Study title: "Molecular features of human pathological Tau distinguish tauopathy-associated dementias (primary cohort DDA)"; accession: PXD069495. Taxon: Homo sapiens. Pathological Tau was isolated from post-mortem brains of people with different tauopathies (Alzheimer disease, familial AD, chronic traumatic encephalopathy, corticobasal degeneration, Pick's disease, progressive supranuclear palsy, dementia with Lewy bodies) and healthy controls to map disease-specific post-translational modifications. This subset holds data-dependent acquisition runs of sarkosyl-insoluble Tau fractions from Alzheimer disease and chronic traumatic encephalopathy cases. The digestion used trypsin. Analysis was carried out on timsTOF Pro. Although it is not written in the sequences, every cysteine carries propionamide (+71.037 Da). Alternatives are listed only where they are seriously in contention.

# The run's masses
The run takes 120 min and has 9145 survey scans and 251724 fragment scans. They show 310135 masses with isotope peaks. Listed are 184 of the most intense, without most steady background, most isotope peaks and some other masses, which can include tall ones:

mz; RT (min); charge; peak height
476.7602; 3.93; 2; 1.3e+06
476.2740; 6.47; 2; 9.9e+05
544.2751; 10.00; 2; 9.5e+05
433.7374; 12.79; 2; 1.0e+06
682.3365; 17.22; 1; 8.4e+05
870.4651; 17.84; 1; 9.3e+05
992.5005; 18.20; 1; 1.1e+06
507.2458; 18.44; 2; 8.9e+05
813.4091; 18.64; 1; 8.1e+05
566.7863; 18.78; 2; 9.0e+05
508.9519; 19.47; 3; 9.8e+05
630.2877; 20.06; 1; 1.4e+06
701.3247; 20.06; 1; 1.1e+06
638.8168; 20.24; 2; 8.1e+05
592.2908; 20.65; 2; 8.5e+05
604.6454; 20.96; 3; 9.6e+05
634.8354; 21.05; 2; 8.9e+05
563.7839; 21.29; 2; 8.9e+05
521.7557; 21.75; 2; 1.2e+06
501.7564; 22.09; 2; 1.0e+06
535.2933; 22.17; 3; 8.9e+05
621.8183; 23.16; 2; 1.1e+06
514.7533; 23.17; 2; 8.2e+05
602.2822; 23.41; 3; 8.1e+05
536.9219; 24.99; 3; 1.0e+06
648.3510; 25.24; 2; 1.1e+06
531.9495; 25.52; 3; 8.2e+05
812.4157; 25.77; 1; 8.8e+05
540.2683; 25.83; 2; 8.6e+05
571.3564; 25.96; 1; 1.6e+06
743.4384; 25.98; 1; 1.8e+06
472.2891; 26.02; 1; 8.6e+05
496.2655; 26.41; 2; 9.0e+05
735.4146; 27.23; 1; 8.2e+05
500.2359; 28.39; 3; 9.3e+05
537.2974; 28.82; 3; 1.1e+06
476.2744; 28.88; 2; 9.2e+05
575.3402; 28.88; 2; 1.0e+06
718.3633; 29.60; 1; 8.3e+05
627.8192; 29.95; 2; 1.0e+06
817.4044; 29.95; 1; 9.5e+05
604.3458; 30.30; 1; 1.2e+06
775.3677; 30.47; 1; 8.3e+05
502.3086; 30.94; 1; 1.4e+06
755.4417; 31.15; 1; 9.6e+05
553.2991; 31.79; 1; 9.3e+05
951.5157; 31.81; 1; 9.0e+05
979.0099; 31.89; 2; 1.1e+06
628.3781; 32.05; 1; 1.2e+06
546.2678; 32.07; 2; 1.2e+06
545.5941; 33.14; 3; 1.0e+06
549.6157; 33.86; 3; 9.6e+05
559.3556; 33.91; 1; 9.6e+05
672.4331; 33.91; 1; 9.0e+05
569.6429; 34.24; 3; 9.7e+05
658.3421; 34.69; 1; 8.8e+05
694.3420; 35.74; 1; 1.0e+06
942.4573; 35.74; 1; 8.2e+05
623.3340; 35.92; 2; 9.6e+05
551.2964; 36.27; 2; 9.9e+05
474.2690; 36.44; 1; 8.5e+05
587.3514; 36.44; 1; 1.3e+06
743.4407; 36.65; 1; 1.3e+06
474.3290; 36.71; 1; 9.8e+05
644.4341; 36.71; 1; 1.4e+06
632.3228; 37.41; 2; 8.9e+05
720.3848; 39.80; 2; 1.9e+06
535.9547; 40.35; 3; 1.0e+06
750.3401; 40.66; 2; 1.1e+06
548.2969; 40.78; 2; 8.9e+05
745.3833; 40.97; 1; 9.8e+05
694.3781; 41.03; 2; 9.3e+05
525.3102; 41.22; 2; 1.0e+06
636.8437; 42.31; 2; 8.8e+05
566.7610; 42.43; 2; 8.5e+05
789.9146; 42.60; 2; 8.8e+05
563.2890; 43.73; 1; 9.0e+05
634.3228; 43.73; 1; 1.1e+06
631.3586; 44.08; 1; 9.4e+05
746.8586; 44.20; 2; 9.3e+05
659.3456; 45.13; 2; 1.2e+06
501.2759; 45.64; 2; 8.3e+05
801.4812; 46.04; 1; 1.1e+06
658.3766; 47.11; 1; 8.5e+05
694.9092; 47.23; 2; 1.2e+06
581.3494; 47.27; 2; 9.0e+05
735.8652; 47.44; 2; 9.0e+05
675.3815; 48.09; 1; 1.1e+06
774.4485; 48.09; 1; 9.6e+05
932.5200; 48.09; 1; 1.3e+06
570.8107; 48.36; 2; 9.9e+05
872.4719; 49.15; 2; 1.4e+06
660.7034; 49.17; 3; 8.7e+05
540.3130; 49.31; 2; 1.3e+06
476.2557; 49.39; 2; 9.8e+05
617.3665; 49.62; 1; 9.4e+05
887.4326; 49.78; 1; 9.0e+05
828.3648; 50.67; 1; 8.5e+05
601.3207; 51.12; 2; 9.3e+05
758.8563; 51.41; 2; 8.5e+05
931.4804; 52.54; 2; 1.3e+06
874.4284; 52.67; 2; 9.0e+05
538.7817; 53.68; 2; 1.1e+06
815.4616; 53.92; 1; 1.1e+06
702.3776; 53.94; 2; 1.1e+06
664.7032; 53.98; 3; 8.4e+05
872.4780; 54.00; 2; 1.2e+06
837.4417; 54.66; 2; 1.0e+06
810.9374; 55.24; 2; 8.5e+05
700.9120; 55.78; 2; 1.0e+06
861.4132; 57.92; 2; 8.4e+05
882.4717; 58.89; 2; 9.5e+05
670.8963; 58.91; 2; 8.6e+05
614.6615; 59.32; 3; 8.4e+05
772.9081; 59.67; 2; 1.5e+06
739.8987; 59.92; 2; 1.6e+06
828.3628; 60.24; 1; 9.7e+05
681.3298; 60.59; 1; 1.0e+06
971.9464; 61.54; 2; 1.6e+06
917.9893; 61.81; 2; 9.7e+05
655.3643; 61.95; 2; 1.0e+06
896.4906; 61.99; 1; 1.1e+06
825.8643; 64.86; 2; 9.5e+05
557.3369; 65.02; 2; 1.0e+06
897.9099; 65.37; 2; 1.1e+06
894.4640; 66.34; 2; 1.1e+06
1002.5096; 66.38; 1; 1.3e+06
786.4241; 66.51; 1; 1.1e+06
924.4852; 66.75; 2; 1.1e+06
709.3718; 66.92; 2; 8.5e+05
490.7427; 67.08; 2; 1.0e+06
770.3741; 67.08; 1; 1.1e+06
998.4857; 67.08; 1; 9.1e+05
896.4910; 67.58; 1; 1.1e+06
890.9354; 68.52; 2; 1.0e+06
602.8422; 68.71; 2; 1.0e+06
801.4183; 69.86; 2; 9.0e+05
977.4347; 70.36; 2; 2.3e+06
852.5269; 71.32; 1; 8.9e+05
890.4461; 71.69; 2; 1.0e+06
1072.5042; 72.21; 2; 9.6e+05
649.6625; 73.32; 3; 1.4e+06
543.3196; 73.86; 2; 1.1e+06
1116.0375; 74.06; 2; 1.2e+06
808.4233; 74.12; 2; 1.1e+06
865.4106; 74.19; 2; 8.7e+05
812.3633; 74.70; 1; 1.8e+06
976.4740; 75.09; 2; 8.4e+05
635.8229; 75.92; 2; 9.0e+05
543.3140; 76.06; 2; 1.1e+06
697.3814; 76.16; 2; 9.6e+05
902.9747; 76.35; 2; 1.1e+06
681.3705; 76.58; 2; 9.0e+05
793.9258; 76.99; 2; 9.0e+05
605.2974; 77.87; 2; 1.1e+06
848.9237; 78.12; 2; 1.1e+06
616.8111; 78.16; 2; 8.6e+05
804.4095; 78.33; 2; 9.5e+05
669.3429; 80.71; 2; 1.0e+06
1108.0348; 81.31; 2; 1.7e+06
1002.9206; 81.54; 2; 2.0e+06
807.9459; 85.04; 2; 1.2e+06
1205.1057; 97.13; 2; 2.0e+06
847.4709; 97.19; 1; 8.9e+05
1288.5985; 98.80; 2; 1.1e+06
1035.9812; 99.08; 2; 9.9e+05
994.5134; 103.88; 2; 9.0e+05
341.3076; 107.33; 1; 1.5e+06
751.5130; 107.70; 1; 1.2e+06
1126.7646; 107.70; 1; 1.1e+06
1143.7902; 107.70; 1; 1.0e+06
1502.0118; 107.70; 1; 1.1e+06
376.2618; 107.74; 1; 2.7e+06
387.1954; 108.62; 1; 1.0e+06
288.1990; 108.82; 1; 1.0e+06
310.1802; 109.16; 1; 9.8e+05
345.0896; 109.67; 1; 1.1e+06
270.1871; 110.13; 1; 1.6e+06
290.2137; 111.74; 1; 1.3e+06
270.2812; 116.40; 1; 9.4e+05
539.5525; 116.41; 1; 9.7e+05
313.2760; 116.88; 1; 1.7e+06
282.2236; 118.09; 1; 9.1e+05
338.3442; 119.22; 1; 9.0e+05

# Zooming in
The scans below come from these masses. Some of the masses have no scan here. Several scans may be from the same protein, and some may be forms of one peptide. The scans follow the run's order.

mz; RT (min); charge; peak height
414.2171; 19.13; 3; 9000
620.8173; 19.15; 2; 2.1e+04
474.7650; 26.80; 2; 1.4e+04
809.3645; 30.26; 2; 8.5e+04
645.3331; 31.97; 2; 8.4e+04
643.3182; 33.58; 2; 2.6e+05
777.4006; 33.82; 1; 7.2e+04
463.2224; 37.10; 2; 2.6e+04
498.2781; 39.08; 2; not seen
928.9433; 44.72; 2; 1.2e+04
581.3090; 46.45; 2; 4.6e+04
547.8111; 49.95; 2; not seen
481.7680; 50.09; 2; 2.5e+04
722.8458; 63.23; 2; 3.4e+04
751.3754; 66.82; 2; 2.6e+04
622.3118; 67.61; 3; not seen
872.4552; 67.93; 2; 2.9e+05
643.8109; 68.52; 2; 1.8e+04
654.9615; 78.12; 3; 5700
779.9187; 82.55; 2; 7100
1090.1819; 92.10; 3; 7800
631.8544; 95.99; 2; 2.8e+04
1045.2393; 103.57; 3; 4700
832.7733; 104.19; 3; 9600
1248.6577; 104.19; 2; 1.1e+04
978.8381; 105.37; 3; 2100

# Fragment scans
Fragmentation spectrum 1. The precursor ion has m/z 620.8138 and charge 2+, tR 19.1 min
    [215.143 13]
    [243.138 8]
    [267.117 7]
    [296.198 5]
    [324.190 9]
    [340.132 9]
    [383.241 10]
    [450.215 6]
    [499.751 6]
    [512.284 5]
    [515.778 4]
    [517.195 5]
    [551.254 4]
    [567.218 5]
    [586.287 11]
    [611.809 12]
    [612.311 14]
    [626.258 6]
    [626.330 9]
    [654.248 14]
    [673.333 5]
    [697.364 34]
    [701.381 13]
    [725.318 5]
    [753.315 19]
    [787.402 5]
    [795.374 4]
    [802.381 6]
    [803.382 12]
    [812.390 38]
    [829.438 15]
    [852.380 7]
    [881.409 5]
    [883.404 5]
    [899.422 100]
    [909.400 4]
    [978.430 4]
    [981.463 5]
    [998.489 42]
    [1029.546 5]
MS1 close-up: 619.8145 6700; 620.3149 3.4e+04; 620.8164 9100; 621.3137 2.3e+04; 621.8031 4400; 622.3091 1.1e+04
Interpretation: ELVSDANQ[Deamidated]HVK, highly likely, 85%; or ELVSDAN[Deamidated]QHVK, less likely, 10%
The site of the modification is ambiguous.
Source protein: Serine/threonine-protein phosphatase 2A 65 kDa regulatory subunit A alpha isoform (PPP2R1A, P30153)
Fragment ions for the first candidate: y8+ at 899.422; y9+ at 998.489; y7+ at 812.390; y6+ at 697.364; precursor-H2O++ isotope at 612.311; precursor-H2O++ at 611.809; y3+ at 383.241; y5+ at 626.330; b3-H2O+ at 324.190; b2+ at 243.138; y8++ at 450.215; y9++ at 499.751; y8-H2O+ at 881.409; y4+ at 512.284; y9-NH3+ at 981.463

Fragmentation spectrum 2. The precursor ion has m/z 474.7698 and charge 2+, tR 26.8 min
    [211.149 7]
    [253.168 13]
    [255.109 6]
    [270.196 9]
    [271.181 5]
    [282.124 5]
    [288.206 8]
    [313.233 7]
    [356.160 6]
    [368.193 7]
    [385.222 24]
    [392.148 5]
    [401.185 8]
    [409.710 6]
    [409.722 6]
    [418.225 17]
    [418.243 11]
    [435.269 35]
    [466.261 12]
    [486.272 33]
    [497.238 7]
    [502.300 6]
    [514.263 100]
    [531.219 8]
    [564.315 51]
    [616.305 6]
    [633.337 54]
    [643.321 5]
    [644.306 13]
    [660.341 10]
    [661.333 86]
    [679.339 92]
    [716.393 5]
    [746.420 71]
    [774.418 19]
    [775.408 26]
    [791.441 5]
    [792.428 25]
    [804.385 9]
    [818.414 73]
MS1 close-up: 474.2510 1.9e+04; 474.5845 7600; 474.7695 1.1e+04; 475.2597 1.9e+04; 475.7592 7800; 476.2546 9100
Interpretation: IRDEFLR, almost certain, 99%
Source protein: Guanine nucleotide-binding protein G(s) subunit alpha isoforms short (GNAS, P63092)
Fragment ions: b4+ at 514.263; y5+ at 679.339; b5+ at 661.333; y6-NH3+ at 818.414; a6+ at 746.420; a5+ at 633.337; y4+ at 564.315; y3+ at 435.269; a4+ at 486.272; b3+ at 385.222; b6+ at 774.418; y6++ at 418.225; b2-NH3+ at 253.168; b5-NH3+ at 644.306; precursor-NH3++ at 466.261; y3-NH3+ at 418.243; b2+ at 270.196; y2+ at 288.206; b3-NH3+ at 368.193; b4-NH3+ at 497.238; y6-NH3++ at 409.710; b5-H2O+ at 643.321; int. DEF at 392.148; y2-NH3+ at 271.181

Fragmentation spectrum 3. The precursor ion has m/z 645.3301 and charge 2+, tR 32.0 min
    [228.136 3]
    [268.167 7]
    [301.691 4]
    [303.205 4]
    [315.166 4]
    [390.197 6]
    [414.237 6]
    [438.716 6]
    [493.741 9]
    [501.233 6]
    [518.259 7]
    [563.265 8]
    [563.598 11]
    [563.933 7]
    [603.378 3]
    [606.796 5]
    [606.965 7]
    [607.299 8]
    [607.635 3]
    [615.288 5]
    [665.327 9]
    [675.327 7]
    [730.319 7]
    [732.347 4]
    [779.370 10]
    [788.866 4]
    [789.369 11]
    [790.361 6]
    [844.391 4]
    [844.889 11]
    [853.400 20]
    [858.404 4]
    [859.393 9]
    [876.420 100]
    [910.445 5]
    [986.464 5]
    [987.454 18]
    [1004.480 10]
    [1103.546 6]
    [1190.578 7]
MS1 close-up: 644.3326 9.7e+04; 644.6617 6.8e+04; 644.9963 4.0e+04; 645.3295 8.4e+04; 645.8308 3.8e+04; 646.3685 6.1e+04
Interpretation: VSVQPNFQQDK, almost certain, 99%
Source protein: Prostaglandin-H2 D-isomerase (PTGDS, P41222)
Fragment ions: y7+ at 876.420; y8-NH3+ at 987.454; y8+ at 1004.480; y6+ at 779.370; y7-NH3+ at 859.393; y5+ at 665.327; y8-H2O++ at 493.741; int. PNFQQD at 730.319; y10+ at 1190.578; b3-H2O+ at 268.167; y4+ at 518.259; y4-NH3+ at 501.233; b4+ at 414.237; y3+ at 390.197; y9+ at 1103.546; y7++ at 438.716; y8-H2O+ at 986.464; int. PNFQQ at 615.288; int. SVQ at 315.166; y7-H2O+ at 858.404; int. VQ at 228.136

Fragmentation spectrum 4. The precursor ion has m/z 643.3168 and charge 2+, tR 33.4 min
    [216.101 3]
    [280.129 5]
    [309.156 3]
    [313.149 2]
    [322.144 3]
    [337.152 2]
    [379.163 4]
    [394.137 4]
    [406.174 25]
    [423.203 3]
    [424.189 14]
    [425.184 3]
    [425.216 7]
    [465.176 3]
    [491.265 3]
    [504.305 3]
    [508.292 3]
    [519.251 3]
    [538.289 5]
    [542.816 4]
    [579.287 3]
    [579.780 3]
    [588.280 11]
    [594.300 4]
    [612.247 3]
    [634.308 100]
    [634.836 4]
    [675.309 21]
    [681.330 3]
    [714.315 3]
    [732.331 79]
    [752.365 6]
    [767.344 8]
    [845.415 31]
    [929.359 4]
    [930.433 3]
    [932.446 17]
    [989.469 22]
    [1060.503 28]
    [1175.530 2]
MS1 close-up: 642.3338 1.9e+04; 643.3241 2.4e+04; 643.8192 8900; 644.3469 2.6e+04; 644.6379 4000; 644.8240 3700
Interpretation: QPAGSLGSYSYR, almost certain, 99%
Source protein: Prostaglandin-H2 D-isomerase (PTGDS, P41222)
Fragment ions: precursor-H2O++ at 634.308; y6+ at 732.331; y7+ at 845.415; y10+ at 1060.503; y9+ at 989.469; y5+ at 675.309; y8+ at 932.446; b5-NH3+ at 424.189; y4+ at 588.280; y3+ at 425.216; b3-NH3+ at 280.129; y6-H2O+ at 714.315; y11++ at 579.287; b10-H2O+ at 930.433; int. PAGS at 313.149; b4-NH3+ at 337.152

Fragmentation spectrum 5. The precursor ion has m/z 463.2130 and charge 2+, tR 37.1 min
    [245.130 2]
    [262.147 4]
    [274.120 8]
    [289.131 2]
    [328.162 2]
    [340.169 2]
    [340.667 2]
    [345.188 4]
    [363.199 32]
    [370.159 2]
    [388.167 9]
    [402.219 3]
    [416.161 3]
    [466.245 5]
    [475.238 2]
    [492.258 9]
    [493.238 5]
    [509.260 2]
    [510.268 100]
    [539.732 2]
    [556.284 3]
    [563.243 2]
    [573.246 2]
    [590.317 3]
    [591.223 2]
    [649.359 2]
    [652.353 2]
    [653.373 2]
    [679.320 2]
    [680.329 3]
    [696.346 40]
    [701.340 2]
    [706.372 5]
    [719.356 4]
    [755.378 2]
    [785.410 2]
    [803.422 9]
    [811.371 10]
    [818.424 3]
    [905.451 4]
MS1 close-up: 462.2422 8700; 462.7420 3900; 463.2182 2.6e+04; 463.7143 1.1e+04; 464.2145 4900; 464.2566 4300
Interpretation: GGDWFTSR, almost certain, 99%
Source protein: Serine/threonine-protein phosphatase 2A 65 kDa regulatory subunit A alpha isoform (PPP2R1A, P30153)
Fragment ions: y4+ at 510.268; y5+ at 696.346; y3+ at 363.199; y6+ at 811.371; y4-H2O+ at 492.258; y4-NH3+ at 493.238; y3-H2O+ at 345.188; y2+ at 262.147; b4+ at 416.161; y5-NH3+ at 679.320; y5-NH3++ at 340.169

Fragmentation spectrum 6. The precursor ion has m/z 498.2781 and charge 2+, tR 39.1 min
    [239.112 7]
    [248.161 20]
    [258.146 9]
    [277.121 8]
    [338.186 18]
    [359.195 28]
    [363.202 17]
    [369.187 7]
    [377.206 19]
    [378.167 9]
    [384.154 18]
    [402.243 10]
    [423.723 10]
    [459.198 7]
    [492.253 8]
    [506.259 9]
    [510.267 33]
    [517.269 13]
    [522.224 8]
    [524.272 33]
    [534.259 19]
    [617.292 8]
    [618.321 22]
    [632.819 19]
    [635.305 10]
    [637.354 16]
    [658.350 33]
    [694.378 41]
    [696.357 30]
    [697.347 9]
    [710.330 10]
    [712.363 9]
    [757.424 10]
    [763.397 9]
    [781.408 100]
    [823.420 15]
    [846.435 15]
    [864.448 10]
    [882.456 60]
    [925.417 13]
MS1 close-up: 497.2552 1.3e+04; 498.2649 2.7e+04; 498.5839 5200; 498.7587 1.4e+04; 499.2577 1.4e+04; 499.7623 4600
Interpretation: LTSGIFETK, almost certain, 99%
Source protein: Guanine nucleotide-binding protein G(s) subunit alpha isoforms short (GNAS, P63092)
Fragment ions: y7+ at 781.408; y8+ at 882.456; y6+ at 694.378; y4+ at 524.272; b4+ at 359.195; y2+ at 248.161; y3+ at 377.206; y5+ at 637.354; y8-H2O+ at 864.448; int. FET at 378.167; y4-H2O+ at 506.259; int. SGI at 258.146; y7-H2O+ at 763.397; int. FE at 277.121

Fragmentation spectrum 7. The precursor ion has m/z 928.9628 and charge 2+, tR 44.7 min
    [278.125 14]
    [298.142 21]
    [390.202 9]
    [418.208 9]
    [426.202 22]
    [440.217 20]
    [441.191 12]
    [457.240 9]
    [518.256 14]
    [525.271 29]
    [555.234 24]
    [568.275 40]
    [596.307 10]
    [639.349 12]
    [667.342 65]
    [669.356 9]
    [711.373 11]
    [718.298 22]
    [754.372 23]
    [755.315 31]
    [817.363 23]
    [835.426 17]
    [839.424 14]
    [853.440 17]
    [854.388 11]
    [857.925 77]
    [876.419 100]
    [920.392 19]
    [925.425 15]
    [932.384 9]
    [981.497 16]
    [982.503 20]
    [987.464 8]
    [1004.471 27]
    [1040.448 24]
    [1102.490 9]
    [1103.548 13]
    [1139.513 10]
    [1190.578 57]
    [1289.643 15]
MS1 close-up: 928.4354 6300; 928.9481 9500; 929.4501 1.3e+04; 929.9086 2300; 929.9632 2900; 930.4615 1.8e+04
Against scan 3, the neutral mass is about 567.27 Da heavier. The peaks in common include scan 3's y3+, y4+, y7+, y8+, y9+ and y10+. Moved by the same mass: that scan's b4+ to 981.497 (b10+ here).
Interpretation: AAPEAQVSVQPNFQQDK, almost certain, 99%
Source protein: Prostaglandin-H2 D-isomerase (PTGDS, P41222)
Fragment ions: y7+ at 876.419; y15++ at 857.925; b7+ at 667.342; y10+ at 1190.578; b6+ at 568.275; y8+ at 1004.471; b8+ at 754.372; int. APE at 298.142; b5+ at 440.217; b9-H2O+ at 835.426; b9+ at 853.440; b10+ at 981.497; y11+ at 1289.643; y4+ at 518.256; y9+ at 1103.548; a7+ at 639.349; y3+ at 390.202; y8-NH3+ at 987.464

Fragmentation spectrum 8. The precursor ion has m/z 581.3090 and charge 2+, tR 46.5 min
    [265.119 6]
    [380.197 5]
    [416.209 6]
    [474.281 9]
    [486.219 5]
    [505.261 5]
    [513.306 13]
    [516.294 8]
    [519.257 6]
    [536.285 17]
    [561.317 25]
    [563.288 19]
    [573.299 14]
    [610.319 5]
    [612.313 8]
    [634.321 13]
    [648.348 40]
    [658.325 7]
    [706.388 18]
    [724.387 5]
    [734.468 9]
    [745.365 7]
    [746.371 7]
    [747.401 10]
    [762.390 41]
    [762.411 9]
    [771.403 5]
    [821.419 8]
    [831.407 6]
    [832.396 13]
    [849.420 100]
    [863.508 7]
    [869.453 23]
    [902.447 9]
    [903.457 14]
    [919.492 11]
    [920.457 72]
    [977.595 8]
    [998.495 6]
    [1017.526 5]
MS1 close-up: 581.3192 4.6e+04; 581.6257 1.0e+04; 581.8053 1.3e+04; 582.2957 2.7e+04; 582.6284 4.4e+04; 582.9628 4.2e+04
Interpretation: AGLASNSSWLR, almost certain, 99%
Source protein: Prostaglandin-H2 D-isomerase (PTGDS, P41222)
Fragment ions: y7+ at 849.420; y8+ at 920.457; y6+ at 762.390; y5+ at 648.348; y4+ at 561.317; y7-NH3+ at 832.396; y8-H2O+ at 902.447; y3+ at 474.281; y6-NH3+ at 745.365; y7-H2O++ at 416.209; y7-H2O+ at 831.407

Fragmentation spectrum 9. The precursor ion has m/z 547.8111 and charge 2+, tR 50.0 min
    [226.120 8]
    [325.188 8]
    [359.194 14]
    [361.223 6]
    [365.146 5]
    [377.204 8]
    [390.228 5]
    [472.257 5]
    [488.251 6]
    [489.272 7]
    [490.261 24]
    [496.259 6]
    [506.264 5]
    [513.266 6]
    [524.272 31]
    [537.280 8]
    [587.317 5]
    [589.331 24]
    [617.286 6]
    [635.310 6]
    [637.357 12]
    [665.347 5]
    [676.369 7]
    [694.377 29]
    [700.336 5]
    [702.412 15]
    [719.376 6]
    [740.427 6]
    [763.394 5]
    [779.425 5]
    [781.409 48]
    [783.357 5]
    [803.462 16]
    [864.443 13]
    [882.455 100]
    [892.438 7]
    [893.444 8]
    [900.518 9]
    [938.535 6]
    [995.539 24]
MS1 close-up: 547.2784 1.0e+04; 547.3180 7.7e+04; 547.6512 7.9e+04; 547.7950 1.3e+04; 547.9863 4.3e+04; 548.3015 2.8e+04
Compared with scan 6, this peptide measures about 99.07 Da heavier. Shared peaks include that scan's y3+, y4+, y5+, y6+, y7+ and y8+.
Interpretation: VLTSGIFETK, almost certain, 99%
Source protein: Guanine nucleotide-binding protein G(s) subunit alpha isoforms short (GNAS, P63092)
Fragment ions: y8+ at 882.455; y7+ at 781.409; y4+ at 524.272; y6+ at 694.377; y9+ at 995.539; y3-H2O+ at 359.194; y8-H2O+ at 864.443; y5+ at 637.357; y3+ at 377.204; y9-H2O++ at 489.272; y6-H2O+ at 676.369; y4-H2O+ at 506.264; y7-H2O+ at 763.394
Probably co-isolated: KVPQVSTPTLVEVSR/3 at m/z 547.32, with y4+ at 490.261; y5+ at 589.331; y6+ at 702.412; b7+ at 740.427; y7+ at 803.462; y8+ at 900.518; b9+ at 938.535

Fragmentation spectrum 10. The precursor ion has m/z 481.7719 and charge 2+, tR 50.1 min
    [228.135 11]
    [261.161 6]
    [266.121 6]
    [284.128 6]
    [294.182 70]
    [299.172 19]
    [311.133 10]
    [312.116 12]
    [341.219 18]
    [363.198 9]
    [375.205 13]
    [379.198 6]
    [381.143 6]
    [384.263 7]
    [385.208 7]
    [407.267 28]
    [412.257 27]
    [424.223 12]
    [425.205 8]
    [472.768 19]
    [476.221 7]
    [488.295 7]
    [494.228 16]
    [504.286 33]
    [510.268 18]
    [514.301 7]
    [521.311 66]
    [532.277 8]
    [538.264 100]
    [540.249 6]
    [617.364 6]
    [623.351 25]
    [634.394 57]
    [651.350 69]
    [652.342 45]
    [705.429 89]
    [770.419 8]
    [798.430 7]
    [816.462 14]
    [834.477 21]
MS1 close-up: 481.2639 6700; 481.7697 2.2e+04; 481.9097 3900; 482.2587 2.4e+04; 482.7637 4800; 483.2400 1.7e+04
Interpretation: QEALNLFK, almost certain, 99%
Source protein: Guanine nucleotide-binding protein G(s) subunit alpha isoforms short (GNAS, P63092)
Fragment ions: b5-H2O+ at 538.264; y6+ at 705.429; y2+ at 294.182; b6-H2O+ at 651.350; y4+ at 521.311; y5+ at 634.394; b6-NH3+ at 652.342; y4-NH3+ at 504.286; y3+ at 407.267; int. ALNL at 412.257; y7+ at 834.477; int. ALN at 299.172; precursor-H2O++ at 472.768; int. LNL at 341.219; y7-H2O+ at 816.462; int. NLF at 375.205; b4-H2O+ at 424.223; b3-NH3+ at 312.116; int. LN at 228.135; b3-H2O+ at 311.133; b4-NH3+ at 425.205; y4++ at 261.161; y5-NH3+ at 617.364

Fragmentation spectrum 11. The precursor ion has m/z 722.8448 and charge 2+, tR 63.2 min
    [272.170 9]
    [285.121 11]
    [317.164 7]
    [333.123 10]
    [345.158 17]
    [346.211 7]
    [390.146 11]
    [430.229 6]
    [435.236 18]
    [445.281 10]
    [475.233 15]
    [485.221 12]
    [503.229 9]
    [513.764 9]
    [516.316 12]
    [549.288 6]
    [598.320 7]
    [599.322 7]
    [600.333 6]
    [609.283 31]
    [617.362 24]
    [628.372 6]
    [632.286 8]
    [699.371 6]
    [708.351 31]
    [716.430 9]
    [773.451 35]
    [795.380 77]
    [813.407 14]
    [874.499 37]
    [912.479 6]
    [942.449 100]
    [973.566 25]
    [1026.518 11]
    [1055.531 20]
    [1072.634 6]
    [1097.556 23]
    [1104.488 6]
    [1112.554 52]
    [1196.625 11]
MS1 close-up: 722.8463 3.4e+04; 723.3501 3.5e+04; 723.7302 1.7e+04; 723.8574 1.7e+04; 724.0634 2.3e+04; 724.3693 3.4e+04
Interpretation: SACGLFSVCYPR, almost certain, 99%
Source protein: Serine/threonine-protein phosphatase 2A 65 kDa regulatory subunit A alpha isoform (PPP2R1A, P30153) (or a close relative)
Fragment ions: y7+ at 942.449; y6+ at 795.380; y9+ at 1112.554; y4+ at 609.283; y5+ at 708.351; y8+ at 1055.531; y3+ at 435.236; int. CGL at 345.158; a5+ at 475.233; b5-H2O+ at 485.221; b4+ at 390.146; b3+ at 333.123; b5+ at 503.229; y2+ at 272.170; b6-H2O+ at 632.286

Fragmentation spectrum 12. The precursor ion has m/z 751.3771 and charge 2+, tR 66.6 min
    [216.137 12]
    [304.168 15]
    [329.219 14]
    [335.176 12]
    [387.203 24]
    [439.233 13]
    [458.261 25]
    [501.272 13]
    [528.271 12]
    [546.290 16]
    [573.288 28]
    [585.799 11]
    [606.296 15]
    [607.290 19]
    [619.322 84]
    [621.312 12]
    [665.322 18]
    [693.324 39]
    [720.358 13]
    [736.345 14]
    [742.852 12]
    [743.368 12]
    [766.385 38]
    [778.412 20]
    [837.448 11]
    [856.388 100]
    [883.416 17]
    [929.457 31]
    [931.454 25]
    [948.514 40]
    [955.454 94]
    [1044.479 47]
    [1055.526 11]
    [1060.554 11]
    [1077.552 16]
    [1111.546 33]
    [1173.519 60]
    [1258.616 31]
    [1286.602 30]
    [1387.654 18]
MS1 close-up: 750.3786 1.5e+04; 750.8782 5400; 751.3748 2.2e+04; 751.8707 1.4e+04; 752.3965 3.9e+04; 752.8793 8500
Interpretation: SKIEDYFPEFAR, almost certain, 99%
Source protein: Guanine nucleotide-binding protein G(s) subunit alpha isoforms short (GNAS, P63092)
Fragment ions: y5+ at 619.322; y9+ at 1173.519; y8+ at 1044.479; y6+ at 766.385; y7+ at 929.457; y10+ at 1286.602; b5+ at 573.288; b4+ at 458.261; b7+ at 883.416; b6+ at 736.345; b3+ at 329.219; b2+ at 216.137; precursor-NH3++ at 742.852
Probably co-isolated: IEFGVVYSCVEGK/2 at m/z 750.88, with b5+ at 546.290; y6+ at 693.324; y7+ at 856.388; y8+ at 955.454; y10+ at 1111.546; y11+ at 1258.616; y12+ at 1387.654

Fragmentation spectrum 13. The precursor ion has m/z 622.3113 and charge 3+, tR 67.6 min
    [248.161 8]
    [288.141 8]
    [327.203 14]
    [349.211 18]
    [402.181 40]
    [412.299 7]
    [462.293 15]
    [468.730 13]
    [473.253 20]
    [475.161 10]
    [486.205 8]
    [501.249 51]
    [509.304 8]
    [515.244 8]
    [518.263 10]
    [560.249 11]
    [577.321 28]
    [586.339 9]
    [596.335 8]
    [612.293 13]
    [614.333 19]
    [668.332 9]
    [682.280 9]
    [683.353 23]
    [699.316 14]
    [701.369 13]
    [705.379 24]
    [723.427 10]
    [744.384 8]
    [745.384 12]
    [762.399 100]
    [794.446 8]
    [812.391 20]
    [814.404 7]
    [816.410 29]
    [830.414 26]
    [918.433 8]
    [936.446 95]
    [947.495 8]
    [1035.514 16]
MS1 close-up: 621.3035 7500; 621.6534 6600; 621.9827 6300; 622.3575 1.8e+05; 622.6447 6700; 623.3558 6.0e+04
Interpretation: CINVLSEVCGQDITTK, almost certain, 99%
Source protein: Serine/threonine-protein phosphatase 2A 65 kDa regulatory subunit A alpha isoform (PPP2R1A, P30153)
Fragment ions: y7+ at 762.399; y8+ at 936.446; b4+ at 501.249; b3+ at 402.181; y5+ at 577.321; b7+ at 830.414; y6+ at 705.379; b6-H2O+ at 683.353; a4+ at 473.253; b7-H2O+ at 812.391; b5+ at 614.333; y3+ at 349.211; y9+ at 1035.514; y4+ at 462.293; int. INV at 327.203; b6+ at 701.369; y8++ at 468.730; y7-NH3+ at 745.384; y9++ at 518.263; int. CGQD at 475.161; a5+ at 586.339; y2+ at 248.161; y7-H2O+ at 744.384; b2+ at 288.141; y8-H2O+ at 918.433

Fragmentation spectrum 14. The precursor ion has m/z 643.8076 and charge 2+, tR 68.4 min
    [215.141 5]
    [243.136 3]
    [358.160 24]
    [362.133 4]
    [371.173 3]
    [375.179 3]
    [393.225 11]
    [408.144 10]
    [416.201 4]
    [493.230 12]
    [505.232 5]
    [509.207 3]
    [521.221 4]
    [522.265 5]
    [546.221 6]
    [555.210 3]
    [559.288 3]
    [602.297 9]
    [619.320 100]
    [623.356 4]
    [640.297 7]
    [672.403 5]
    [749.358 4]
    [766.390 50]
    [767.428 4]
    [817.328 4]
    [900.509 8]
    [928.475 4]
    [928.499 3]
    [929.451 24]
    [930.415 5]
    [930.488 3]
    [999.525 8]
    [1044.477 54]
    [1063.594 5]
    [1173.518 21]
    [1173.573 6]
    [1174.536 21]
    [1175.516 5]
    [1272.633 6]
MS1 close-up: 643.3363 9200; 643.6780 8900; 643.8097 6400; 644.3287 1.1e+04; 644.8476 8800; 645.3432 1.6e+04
Compared with scan 12, this peptide measures about 215.14 Da lighter. Shared peaks include that scan's y5+, y6+, y7+, y8+ and y9+.
Interpretation: IEDYFPEFAR, almost certain, 99%
Source protein: Guanine nucleotide-binding protein G(s) subunit alpha isoforms short (GNAS, P63092)
Fragment ions: y5+ at 619.320; y8+ at 1044.477; y6+ at 766.390; y7+ at 929.451; b3+ at 358.160; y9+ at 1173.518; a4+ at 493.230; y3+ at 393.225; y5-NH3+ at 602.297; y4+ at 522.265; a2+ at 215.141; b4+ at 521.221; y6-NH3+ at 749.358; y6-NH3++ at 375.179; b2+ at 243.136; int. EDYF at 555.210
Probably co-isolated: IEGDMIVCAAYAHELPK/3 at m/z 644.32, with b5+ at 546.221; y9+ at 999.525; y10+ at 1173.573; y11+ at 1272.633

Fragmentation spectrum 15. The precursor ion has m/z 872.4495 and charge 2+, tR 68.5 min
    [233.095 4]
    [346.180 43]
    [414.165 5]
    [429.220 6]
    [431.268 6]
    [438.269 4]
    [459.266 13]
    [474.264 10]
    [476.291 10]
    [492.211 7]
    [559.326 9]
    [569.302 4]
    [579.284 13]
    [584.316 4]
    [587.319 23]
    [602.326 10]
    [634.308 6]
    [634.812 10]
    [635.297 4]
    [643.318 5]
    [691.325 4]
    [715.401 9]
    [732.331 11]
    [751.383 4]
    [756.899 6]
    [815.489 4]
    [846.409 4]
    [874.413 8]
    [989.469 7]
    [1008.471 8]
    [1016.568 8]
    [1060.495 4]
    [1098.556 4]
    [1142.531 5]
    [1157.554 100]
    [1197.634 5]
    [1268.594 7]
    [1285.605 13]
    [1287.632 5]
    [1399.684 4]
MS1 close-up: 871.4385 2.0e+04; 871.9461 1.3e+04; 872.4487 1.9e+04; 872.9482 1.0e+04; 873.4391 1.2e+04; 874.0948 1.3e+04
Relative to scan 4, the neutral mass is about 458.27 Da heavier. Shared peaks include scan 4's y6+, y9+, y10+ and y11++.
Interpretation: TMLLQPAGSLGSYSYR, highly likely, 90%
Source protein: Prostaglandin-H2 D-isomerase (PTGDS, P41222)
Fragment ions: y11+ at 1157.554; b3+ at 346.180; b5+ at 587.319; b4+ at 459.266; y12+ at 1285.605; y11++ at 579.284; y6+ at 732.331; y12-NH3++ at 634.812; a5+ at 559.326; y9+ at 989.469; y12-NH3+ at 1268.594; y12-H2O++ at 634.308; a4+ at 431.268; y12++ at 643.318; int. YSY at 414.165; b5-H2O+ at 569.302; b2+ at 233.095; y10+ at 1060.495
Probably co-isolated: FTAGDFSTTVIQNVNK/2 at m/z 871.44, with y4+ at 474.264; b5+ at 492.211; y5+ at 602.326; y9+ at 1016.568

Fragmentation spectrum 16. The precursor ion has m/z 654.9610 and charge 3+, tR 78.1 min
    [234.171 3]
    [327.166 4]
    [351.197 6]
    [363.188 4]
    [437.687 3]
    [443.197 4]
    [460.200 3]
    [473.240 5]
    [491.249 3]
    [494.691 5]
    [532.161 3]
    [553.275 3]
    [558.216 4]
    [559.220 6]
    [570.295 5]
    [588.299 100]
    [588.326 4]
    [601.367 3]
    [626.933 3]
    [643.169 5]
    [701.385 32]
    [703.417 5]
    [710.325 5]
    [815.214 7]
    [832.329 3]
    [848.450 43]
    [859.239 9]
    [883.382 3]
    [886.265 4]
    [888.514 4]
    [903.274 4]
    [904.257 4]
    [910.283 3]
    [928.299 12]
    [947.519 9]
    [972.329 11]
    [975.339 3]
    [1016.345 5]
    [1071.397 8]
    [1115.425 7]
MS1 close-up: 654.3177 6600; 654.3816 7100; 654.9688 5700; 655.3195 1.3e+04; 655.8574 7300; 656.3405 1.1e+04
Interpretation: AQGFTEDTIVFLPQTDK plus an iron(III) ion in place of three protons (+52.911 Da), site not determined, about even, 40%
Source protein: Prostaglandin-H2 D-isomerase (PTGDS, P41222), if the peptide is right
Fragment ions: y5+ at 588.299; y7+ at 848.450; y6+ at 701.385; y8+ at 947.519; b10+ at 1115.425; y6++ at 351.197; y5-H2O+ at 570.295; b9+ at 1016.345; y4-H2O+ at 473.240; b8+ at 903.274; y3+ at 363.188; int. PQT at 327.166; y4+ at 491.249

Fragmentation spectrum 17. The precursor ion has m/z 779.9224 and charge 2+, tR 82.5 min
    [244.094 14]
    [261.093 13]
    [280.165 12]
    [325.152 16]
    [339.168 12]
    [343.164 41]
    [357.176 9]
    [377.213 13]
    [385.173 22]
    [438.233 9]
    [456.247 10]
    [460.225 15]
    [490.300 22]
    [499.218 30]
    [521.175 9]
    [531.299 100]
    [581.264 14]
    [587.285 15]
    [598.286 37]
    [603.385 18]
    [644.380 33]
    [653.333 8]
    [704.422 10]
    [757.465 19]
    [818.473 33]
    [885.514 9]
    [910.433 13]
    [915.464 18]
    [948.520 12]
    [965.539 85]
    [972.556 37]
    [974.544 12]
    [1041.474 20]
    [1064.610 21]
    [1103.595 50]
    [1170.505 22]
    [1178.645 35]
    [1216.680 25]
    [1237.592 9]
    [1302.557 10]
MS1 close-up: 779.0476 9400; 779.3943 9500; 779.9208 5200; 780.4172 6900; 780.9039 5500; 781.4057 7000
Interpretation: ENVIMSQILPCIK, almost certain, 99%
Source protein: Serine/threonine-protein phosphatase 2A 65 kDa regulatory subunit A alpha isoform (PPP2R1A, P30153)
Fragment ions: y4+ at 531.299; y9+ at 1103.595; b3+ at 343.164; y8+ at 972.556; y5+ at 644.380; y10+ at 1216.680; y6+ at 757.465; b8+ at 915.464; b3-H2O+ at 325.152; int. IMSQ at 460.225; b5+ at 587.285; b2+ at 244.094; b4+ at 456.247; b4-H2O+ at 438.233; y7+ at 885.514

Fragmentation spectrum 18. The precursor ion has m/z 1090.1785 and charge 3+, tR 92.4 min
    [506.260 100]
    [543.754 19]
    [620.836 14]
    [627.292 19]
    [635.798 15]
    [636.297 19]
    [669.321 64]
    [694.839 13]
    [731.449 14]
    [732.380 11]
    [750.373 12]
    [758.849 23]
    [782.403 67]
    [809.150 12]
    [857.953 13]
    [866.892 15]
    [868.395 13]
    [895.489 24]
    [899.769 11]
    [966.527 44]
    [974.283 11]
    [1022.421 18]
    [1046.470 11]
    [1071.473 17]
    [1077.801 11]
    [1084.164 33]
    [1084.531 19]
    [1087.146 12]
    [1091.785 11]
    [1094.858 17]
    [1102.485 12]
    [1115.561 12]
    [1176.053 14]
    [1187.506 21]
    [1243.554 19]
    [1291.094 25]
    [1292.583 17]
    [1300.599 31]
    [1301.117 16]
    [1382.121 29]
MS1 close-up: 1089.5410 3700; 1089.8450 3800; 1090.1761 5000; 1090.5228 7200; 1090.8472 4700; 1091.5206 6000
Interpretation: SPHWGSTYSVSVVETDYDQYALLYSQGSK isolated at M+1, more likely than not, 70%; or SPHWGSTYSVSVVETDYDQ[Deamidated]YALLYSQGSK, less likely, 15%
A deamidated peptide is hard to tell from a heavier isotope of the unmodified one.
Source protein: Prostaglandin-H2 D-isomerase (PTGDS, P41222)
Fragment ions for the first candidate: y5+ at 506.260; y7+ at 782.403; y6+ at 669.321; y9+ at 966.527; precursor-NH3+++ at 1084.164; b23-H2O++ at 1291.094; y8+ at 895.489; b14++ at 758.849; b12-H2O++ isotope at 636.297; b22++ at 1243.554; b12-H2O++ at 635.798; b16++ at 866.892; b10+ at 1102.485

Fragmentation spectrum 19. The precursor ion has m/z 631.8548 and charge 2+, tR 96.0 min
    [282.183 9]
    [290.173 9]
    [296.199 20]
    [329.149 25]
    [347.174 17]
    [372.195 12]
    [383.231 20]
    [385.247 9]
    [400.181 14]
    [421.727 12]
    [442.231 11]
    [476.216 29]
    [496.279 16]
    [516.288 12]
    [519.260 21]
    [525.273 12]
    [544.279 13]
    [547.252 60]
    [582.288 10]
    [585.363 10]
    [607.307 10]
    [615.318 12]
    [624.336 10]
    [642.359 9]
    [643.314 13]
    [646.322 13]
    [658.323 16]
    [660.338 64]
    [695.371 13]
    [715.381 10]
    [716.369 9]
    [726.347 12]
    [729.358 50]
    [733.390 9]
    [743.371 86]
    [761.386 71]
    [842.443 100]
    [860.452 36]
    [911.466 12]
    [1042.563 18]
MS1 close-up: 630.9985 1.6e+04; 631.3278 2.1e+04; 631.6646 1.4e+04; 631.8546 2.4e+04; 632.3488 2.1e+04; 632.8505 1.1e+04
Interpretation: FAQEALTVLSLA, almost certain, 99%
Source protein: Serine/threonine-protein phosphatase 2A 65 kDa regulatory subunit A alpha isoform (PPP2R1A, P30153)
Fragment ions: b8-H2O+ at 842.443; b7-H2O+ at 743.371; b7+ at 761.386; b6+ at 660.338; b5+ at 547.252; b8+ at 860.452; b4+ at 476.216; int. AQE at 329.149; a5+ at 519.260; b10-H2O+ at 1042.563; b3+ at 347.174; b6-NH3+ at 643.314; int. QEAL at 442.231; y6-H2O+ at 585.363; y4-H2O+ at 385.247; y3+ at 290.173; a7+ at 733.390

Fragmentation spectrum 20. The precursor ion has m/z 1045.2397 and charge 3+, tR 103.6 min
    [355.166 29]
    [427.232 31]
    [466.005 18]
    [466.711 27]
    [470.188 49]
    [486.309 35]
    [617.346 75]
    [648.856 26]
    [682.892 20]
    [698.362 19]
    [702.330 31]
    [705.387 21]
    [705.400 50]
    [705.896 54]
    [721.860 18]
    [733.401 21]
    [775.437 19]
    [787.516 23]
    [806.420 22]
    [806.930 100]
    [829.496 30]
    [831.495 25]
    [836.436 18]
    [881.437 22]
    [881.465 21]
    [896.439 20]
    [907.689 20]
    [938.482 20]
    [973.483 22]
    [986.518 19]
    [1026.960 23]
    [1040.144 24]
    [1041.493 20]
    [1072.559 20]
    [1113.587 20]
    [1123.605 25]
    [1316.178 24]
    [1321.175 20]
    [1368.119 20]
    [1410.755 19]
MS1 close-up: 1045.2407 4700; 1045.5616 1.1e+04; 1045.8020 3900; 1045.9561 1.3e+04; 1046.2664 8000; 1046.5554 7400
Interpretation: LLAVEACVNIAQLLPQEDLEALVMPTLR, about even, 60%
Source protein: Serine/threonine-protein phosphatase 2A 65 kDa regulatory subunit A alpha isoform (PPP2R1A, P30153), if the peptide is right
Fragment ions: y5+ at 617.346; y4+ at 486.309; y7+ at 829.496; y20-H2O++ at 1123.605; y14++ at 806.420

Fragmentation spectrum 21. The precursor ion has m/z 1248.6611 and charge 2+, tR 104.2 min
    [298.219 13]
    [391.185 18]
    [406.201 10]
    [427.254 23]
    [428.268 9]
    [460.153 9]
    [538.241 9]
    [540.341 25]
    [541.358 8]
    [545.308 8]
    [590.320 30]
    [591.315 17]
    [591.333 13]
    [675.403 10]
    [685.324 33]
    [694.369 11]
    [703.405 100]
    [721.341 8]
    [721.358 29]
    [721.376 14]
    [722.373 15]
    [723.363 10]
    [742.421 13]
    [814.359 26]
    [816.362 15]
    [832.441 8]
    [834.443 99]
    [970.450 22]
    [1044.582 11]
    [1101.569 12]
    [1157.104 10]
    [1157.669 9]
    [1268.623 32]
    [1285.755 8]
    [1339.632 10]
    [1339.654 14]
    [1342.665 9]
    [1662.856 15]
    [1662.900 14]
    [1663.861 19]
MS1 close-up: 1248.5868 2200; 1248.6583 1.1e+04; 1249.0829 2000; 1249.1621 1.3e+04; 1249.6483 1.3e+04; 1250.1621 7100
Interpretation: LAIIEYMPLLAGQLGVEFFDEK, almost certain, 98%
Source protein: Serine/threonine-protein phosphatase 2A 65 kDa regulatory subunit A alpha isoform (PPP2R1A, P30153) (or a close relative)
Fragment ions: b6+ at 703.405; b7+ at 834.443; y5+ at 685.324; y11+ at 1268.623; y6+ at 814.359; b5+ at 540.341; int. AIIE at 427.254; y8+ at 970.450; y15+ isotope at 1663.861; y3+ at 391.185; y15+ at 1662.856; y12+ at 1339.654; b9+ at 1044.582; b10+ at 1157.669; y4+ at 538.241

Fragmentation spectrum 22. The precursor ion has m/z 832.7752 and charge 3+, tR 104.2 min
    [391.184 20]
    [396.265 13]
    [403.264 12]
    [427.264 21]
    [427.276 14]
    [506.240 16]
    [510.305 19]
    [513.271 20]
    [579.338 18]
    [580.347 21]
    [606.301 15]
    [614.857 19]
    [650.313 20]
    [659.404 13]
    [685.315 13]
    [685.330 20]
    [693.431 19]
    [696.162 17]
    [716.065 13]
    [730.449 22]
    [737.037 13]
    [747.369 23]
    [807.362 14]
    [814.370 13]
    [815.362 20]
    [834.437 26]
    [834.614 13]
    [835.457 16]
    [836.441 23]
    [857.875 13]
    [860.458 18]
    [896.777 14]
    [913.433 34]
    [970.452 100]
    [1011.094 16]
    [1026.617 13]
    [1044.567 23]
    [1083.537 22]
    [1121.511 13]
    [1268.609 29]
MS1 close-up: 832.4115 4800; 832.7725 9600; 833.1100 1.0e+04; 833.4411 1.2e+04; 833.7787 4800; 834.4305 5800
The same neutral mass as scan 21, at another charge and at about the same time. Recurring here: scan 21's b7+, b9+, y3+, y5+, y6+, y8+ and y11+.
Interpretation: LAIIEYMPLLAGQLGVEFFDEK, highly likely, 90%
Source protein: Serine/threonine-protein phosphatase 2A 65 kDa regulatory subunit A alpha isoform (PPP2R1A, P30153) (or a close relative)
Fragment ions: y8+ at 970.452; y7+ at 913.433; y11+ at 1268.609; b7+ at 834.437; b9+ at 1044.567; y9+ at 1083.537; int. PLLAGQ at 580.347; y3+ at 391.184; y10++ at 606.301; y6+ at 814.370; y5+ at 685.315

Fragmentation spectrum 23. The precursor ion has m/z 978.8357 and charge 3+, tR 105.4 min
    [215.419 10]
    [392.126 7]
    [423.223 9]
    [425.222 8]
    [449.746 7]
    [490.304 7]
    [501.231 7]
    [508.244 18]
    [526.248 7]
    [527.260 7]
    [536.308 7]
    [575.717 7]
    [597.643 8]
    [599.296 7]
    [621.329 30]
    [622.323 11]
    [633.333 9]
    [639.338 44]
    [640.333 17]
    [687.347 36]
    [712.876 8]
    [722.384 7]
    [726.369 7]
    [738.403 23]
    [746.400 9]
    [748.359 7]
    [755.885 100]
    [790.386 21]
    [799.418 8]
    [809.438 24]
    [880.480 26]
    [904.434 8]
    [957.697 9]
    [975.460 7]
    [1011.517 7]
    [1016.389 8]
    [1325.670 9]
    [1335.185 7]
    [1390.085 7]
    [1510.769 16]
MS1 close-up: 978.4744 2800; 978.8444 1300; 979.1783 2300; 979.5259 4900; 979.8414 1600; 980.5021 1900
Interpretation: [Glu->pyro-Glu]-EAIETIVAAMSNLVPPVELANPENQFR, about even, 40%
Source protein: Guanine nucleotide-binding protein G(s) subunit alpha isoforms short (GNAS, P63092), if the peptide is right
Fragment ions: y13++ at 755.885; b6+ at 639.338; b6-H2O+ at 621.329; b9+ at 880.480; b8+ at 809.438; b7+ at 738.403; y6+ at 790.386; b5-H2O+ at 508.244; y13+ at 1510.769; b13+ at 1325.670; int. PPVE at 423.223; y7+ at 904.434; b5+ at 526.248; int. PPVEL at 536.308; b10+ at 1011.517; y8+ at 975.460

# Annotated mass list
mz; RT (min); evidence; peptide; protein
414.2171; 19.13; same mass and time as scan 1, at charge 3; ELVSDANQ[Deamidated]HVK (site uncertain); PPP2R1A
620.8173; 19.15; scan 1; ELVSDANQ[Deamidated]HVK (site uncertain); PPP2R1A
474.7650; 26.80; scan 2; IRDEFLR; GNAS
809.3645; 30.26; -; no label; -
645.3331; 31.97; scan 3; VSVQPNFQQDK; PTGDS
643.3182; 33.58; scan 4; QPAGSLGSYSYR; PTGDS
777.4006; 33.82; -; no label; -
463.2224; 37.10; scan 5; GGDWFTSR; PPP2R1A
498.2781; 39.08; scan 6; LTSGIFETK; GNAS
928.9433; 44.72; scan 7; AAPEAQVSVQPNFQQDK; PTGDS
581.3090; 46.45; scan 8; AGLASNSSWLR; PTGDS
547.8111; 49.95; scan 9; VLTSGIFETK; GNAS
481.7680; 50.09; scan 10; QEALNLFK; GNAS
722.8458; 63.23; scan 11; SACGLFSVCYPR; PPP2R1A (or a close relative)
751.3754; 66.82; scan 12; SKIEDYFPEFAR; GNAS
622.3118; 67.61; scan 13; CINVLSEVCGQDITTK; PPP2R1A
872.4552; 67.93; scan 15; TMLLQPAGSLGSYSYR; PTGDS
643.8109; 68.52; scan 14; IEDYFPEFAR; GNAS
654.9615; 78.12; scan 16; AQGFTEDTIVFLPQTDK and an iron(III) ion in place of three protons (+52.911 Da), position not fixed by the fragments (only a guess); PTGDS, if the peptide is right
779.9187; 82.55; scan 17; ENVIMSQILPCIK; PPP2R1A
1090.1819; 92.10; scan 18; SPHWGSTYSVSVVETDYDQYALLYSQGSK isolated at M+1 (uncertain); PTGDS
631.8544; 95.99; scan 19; FAQEALTVLSLA; PPP2R1A
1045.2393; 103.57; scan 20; LLAVEACVNIAQLLPQEDLEALVMPTLR (uncertain); PPP2R1A, if the peptide is right
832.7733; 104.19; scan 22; LAIIEYMPLLAGQLGVEFFDEK; PPP2R1A (or a close relative)
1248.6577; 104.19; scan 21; LAIIEYMPLLAGQLGVEFFDEK; PPP2R1A (or a close relative)
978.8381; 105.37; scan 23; [Glu->pyro-Glu]-EAIETIVAAMSNLVPPVELANPENQFR (only a guess); GNAS, if the peptide is right

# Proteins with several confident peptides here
- Scans 1, 5, 11, 13, 17, 19, 21 and 22: 7 peptides of Serine/threonine-protein phosphatase 2A 65 kDa regulatory subunit A alpha isoform (PPP2R1A, P30153). These scans cover residues 137-144, 146-157, 319-342, 421-442, 504-519 and 578-589 of its 589 residues. 2 of the peptides could also come from a close relative. Scan 20 may belong here too.
- Scans 2, 6, 9, 10, 12 and 14: 6 peptides of Guanine nucleotide-binding protein G(s) subunit alpha isoforms short (GNAS, P63092). These scans cover residues 202-211, 267-274, 306-317 and 341-347 of its 394 residues. Scan 23 may belong here too.
- Scans 3, 4, 7, 8, 15 and 18: 6 peptides of Prostaglandin-H2 D-isomerase (PTGDS, P41222). These scans cover residues 22-38, 46-56 and 93-137 of its 190 residues. Scan 16 may belong here too.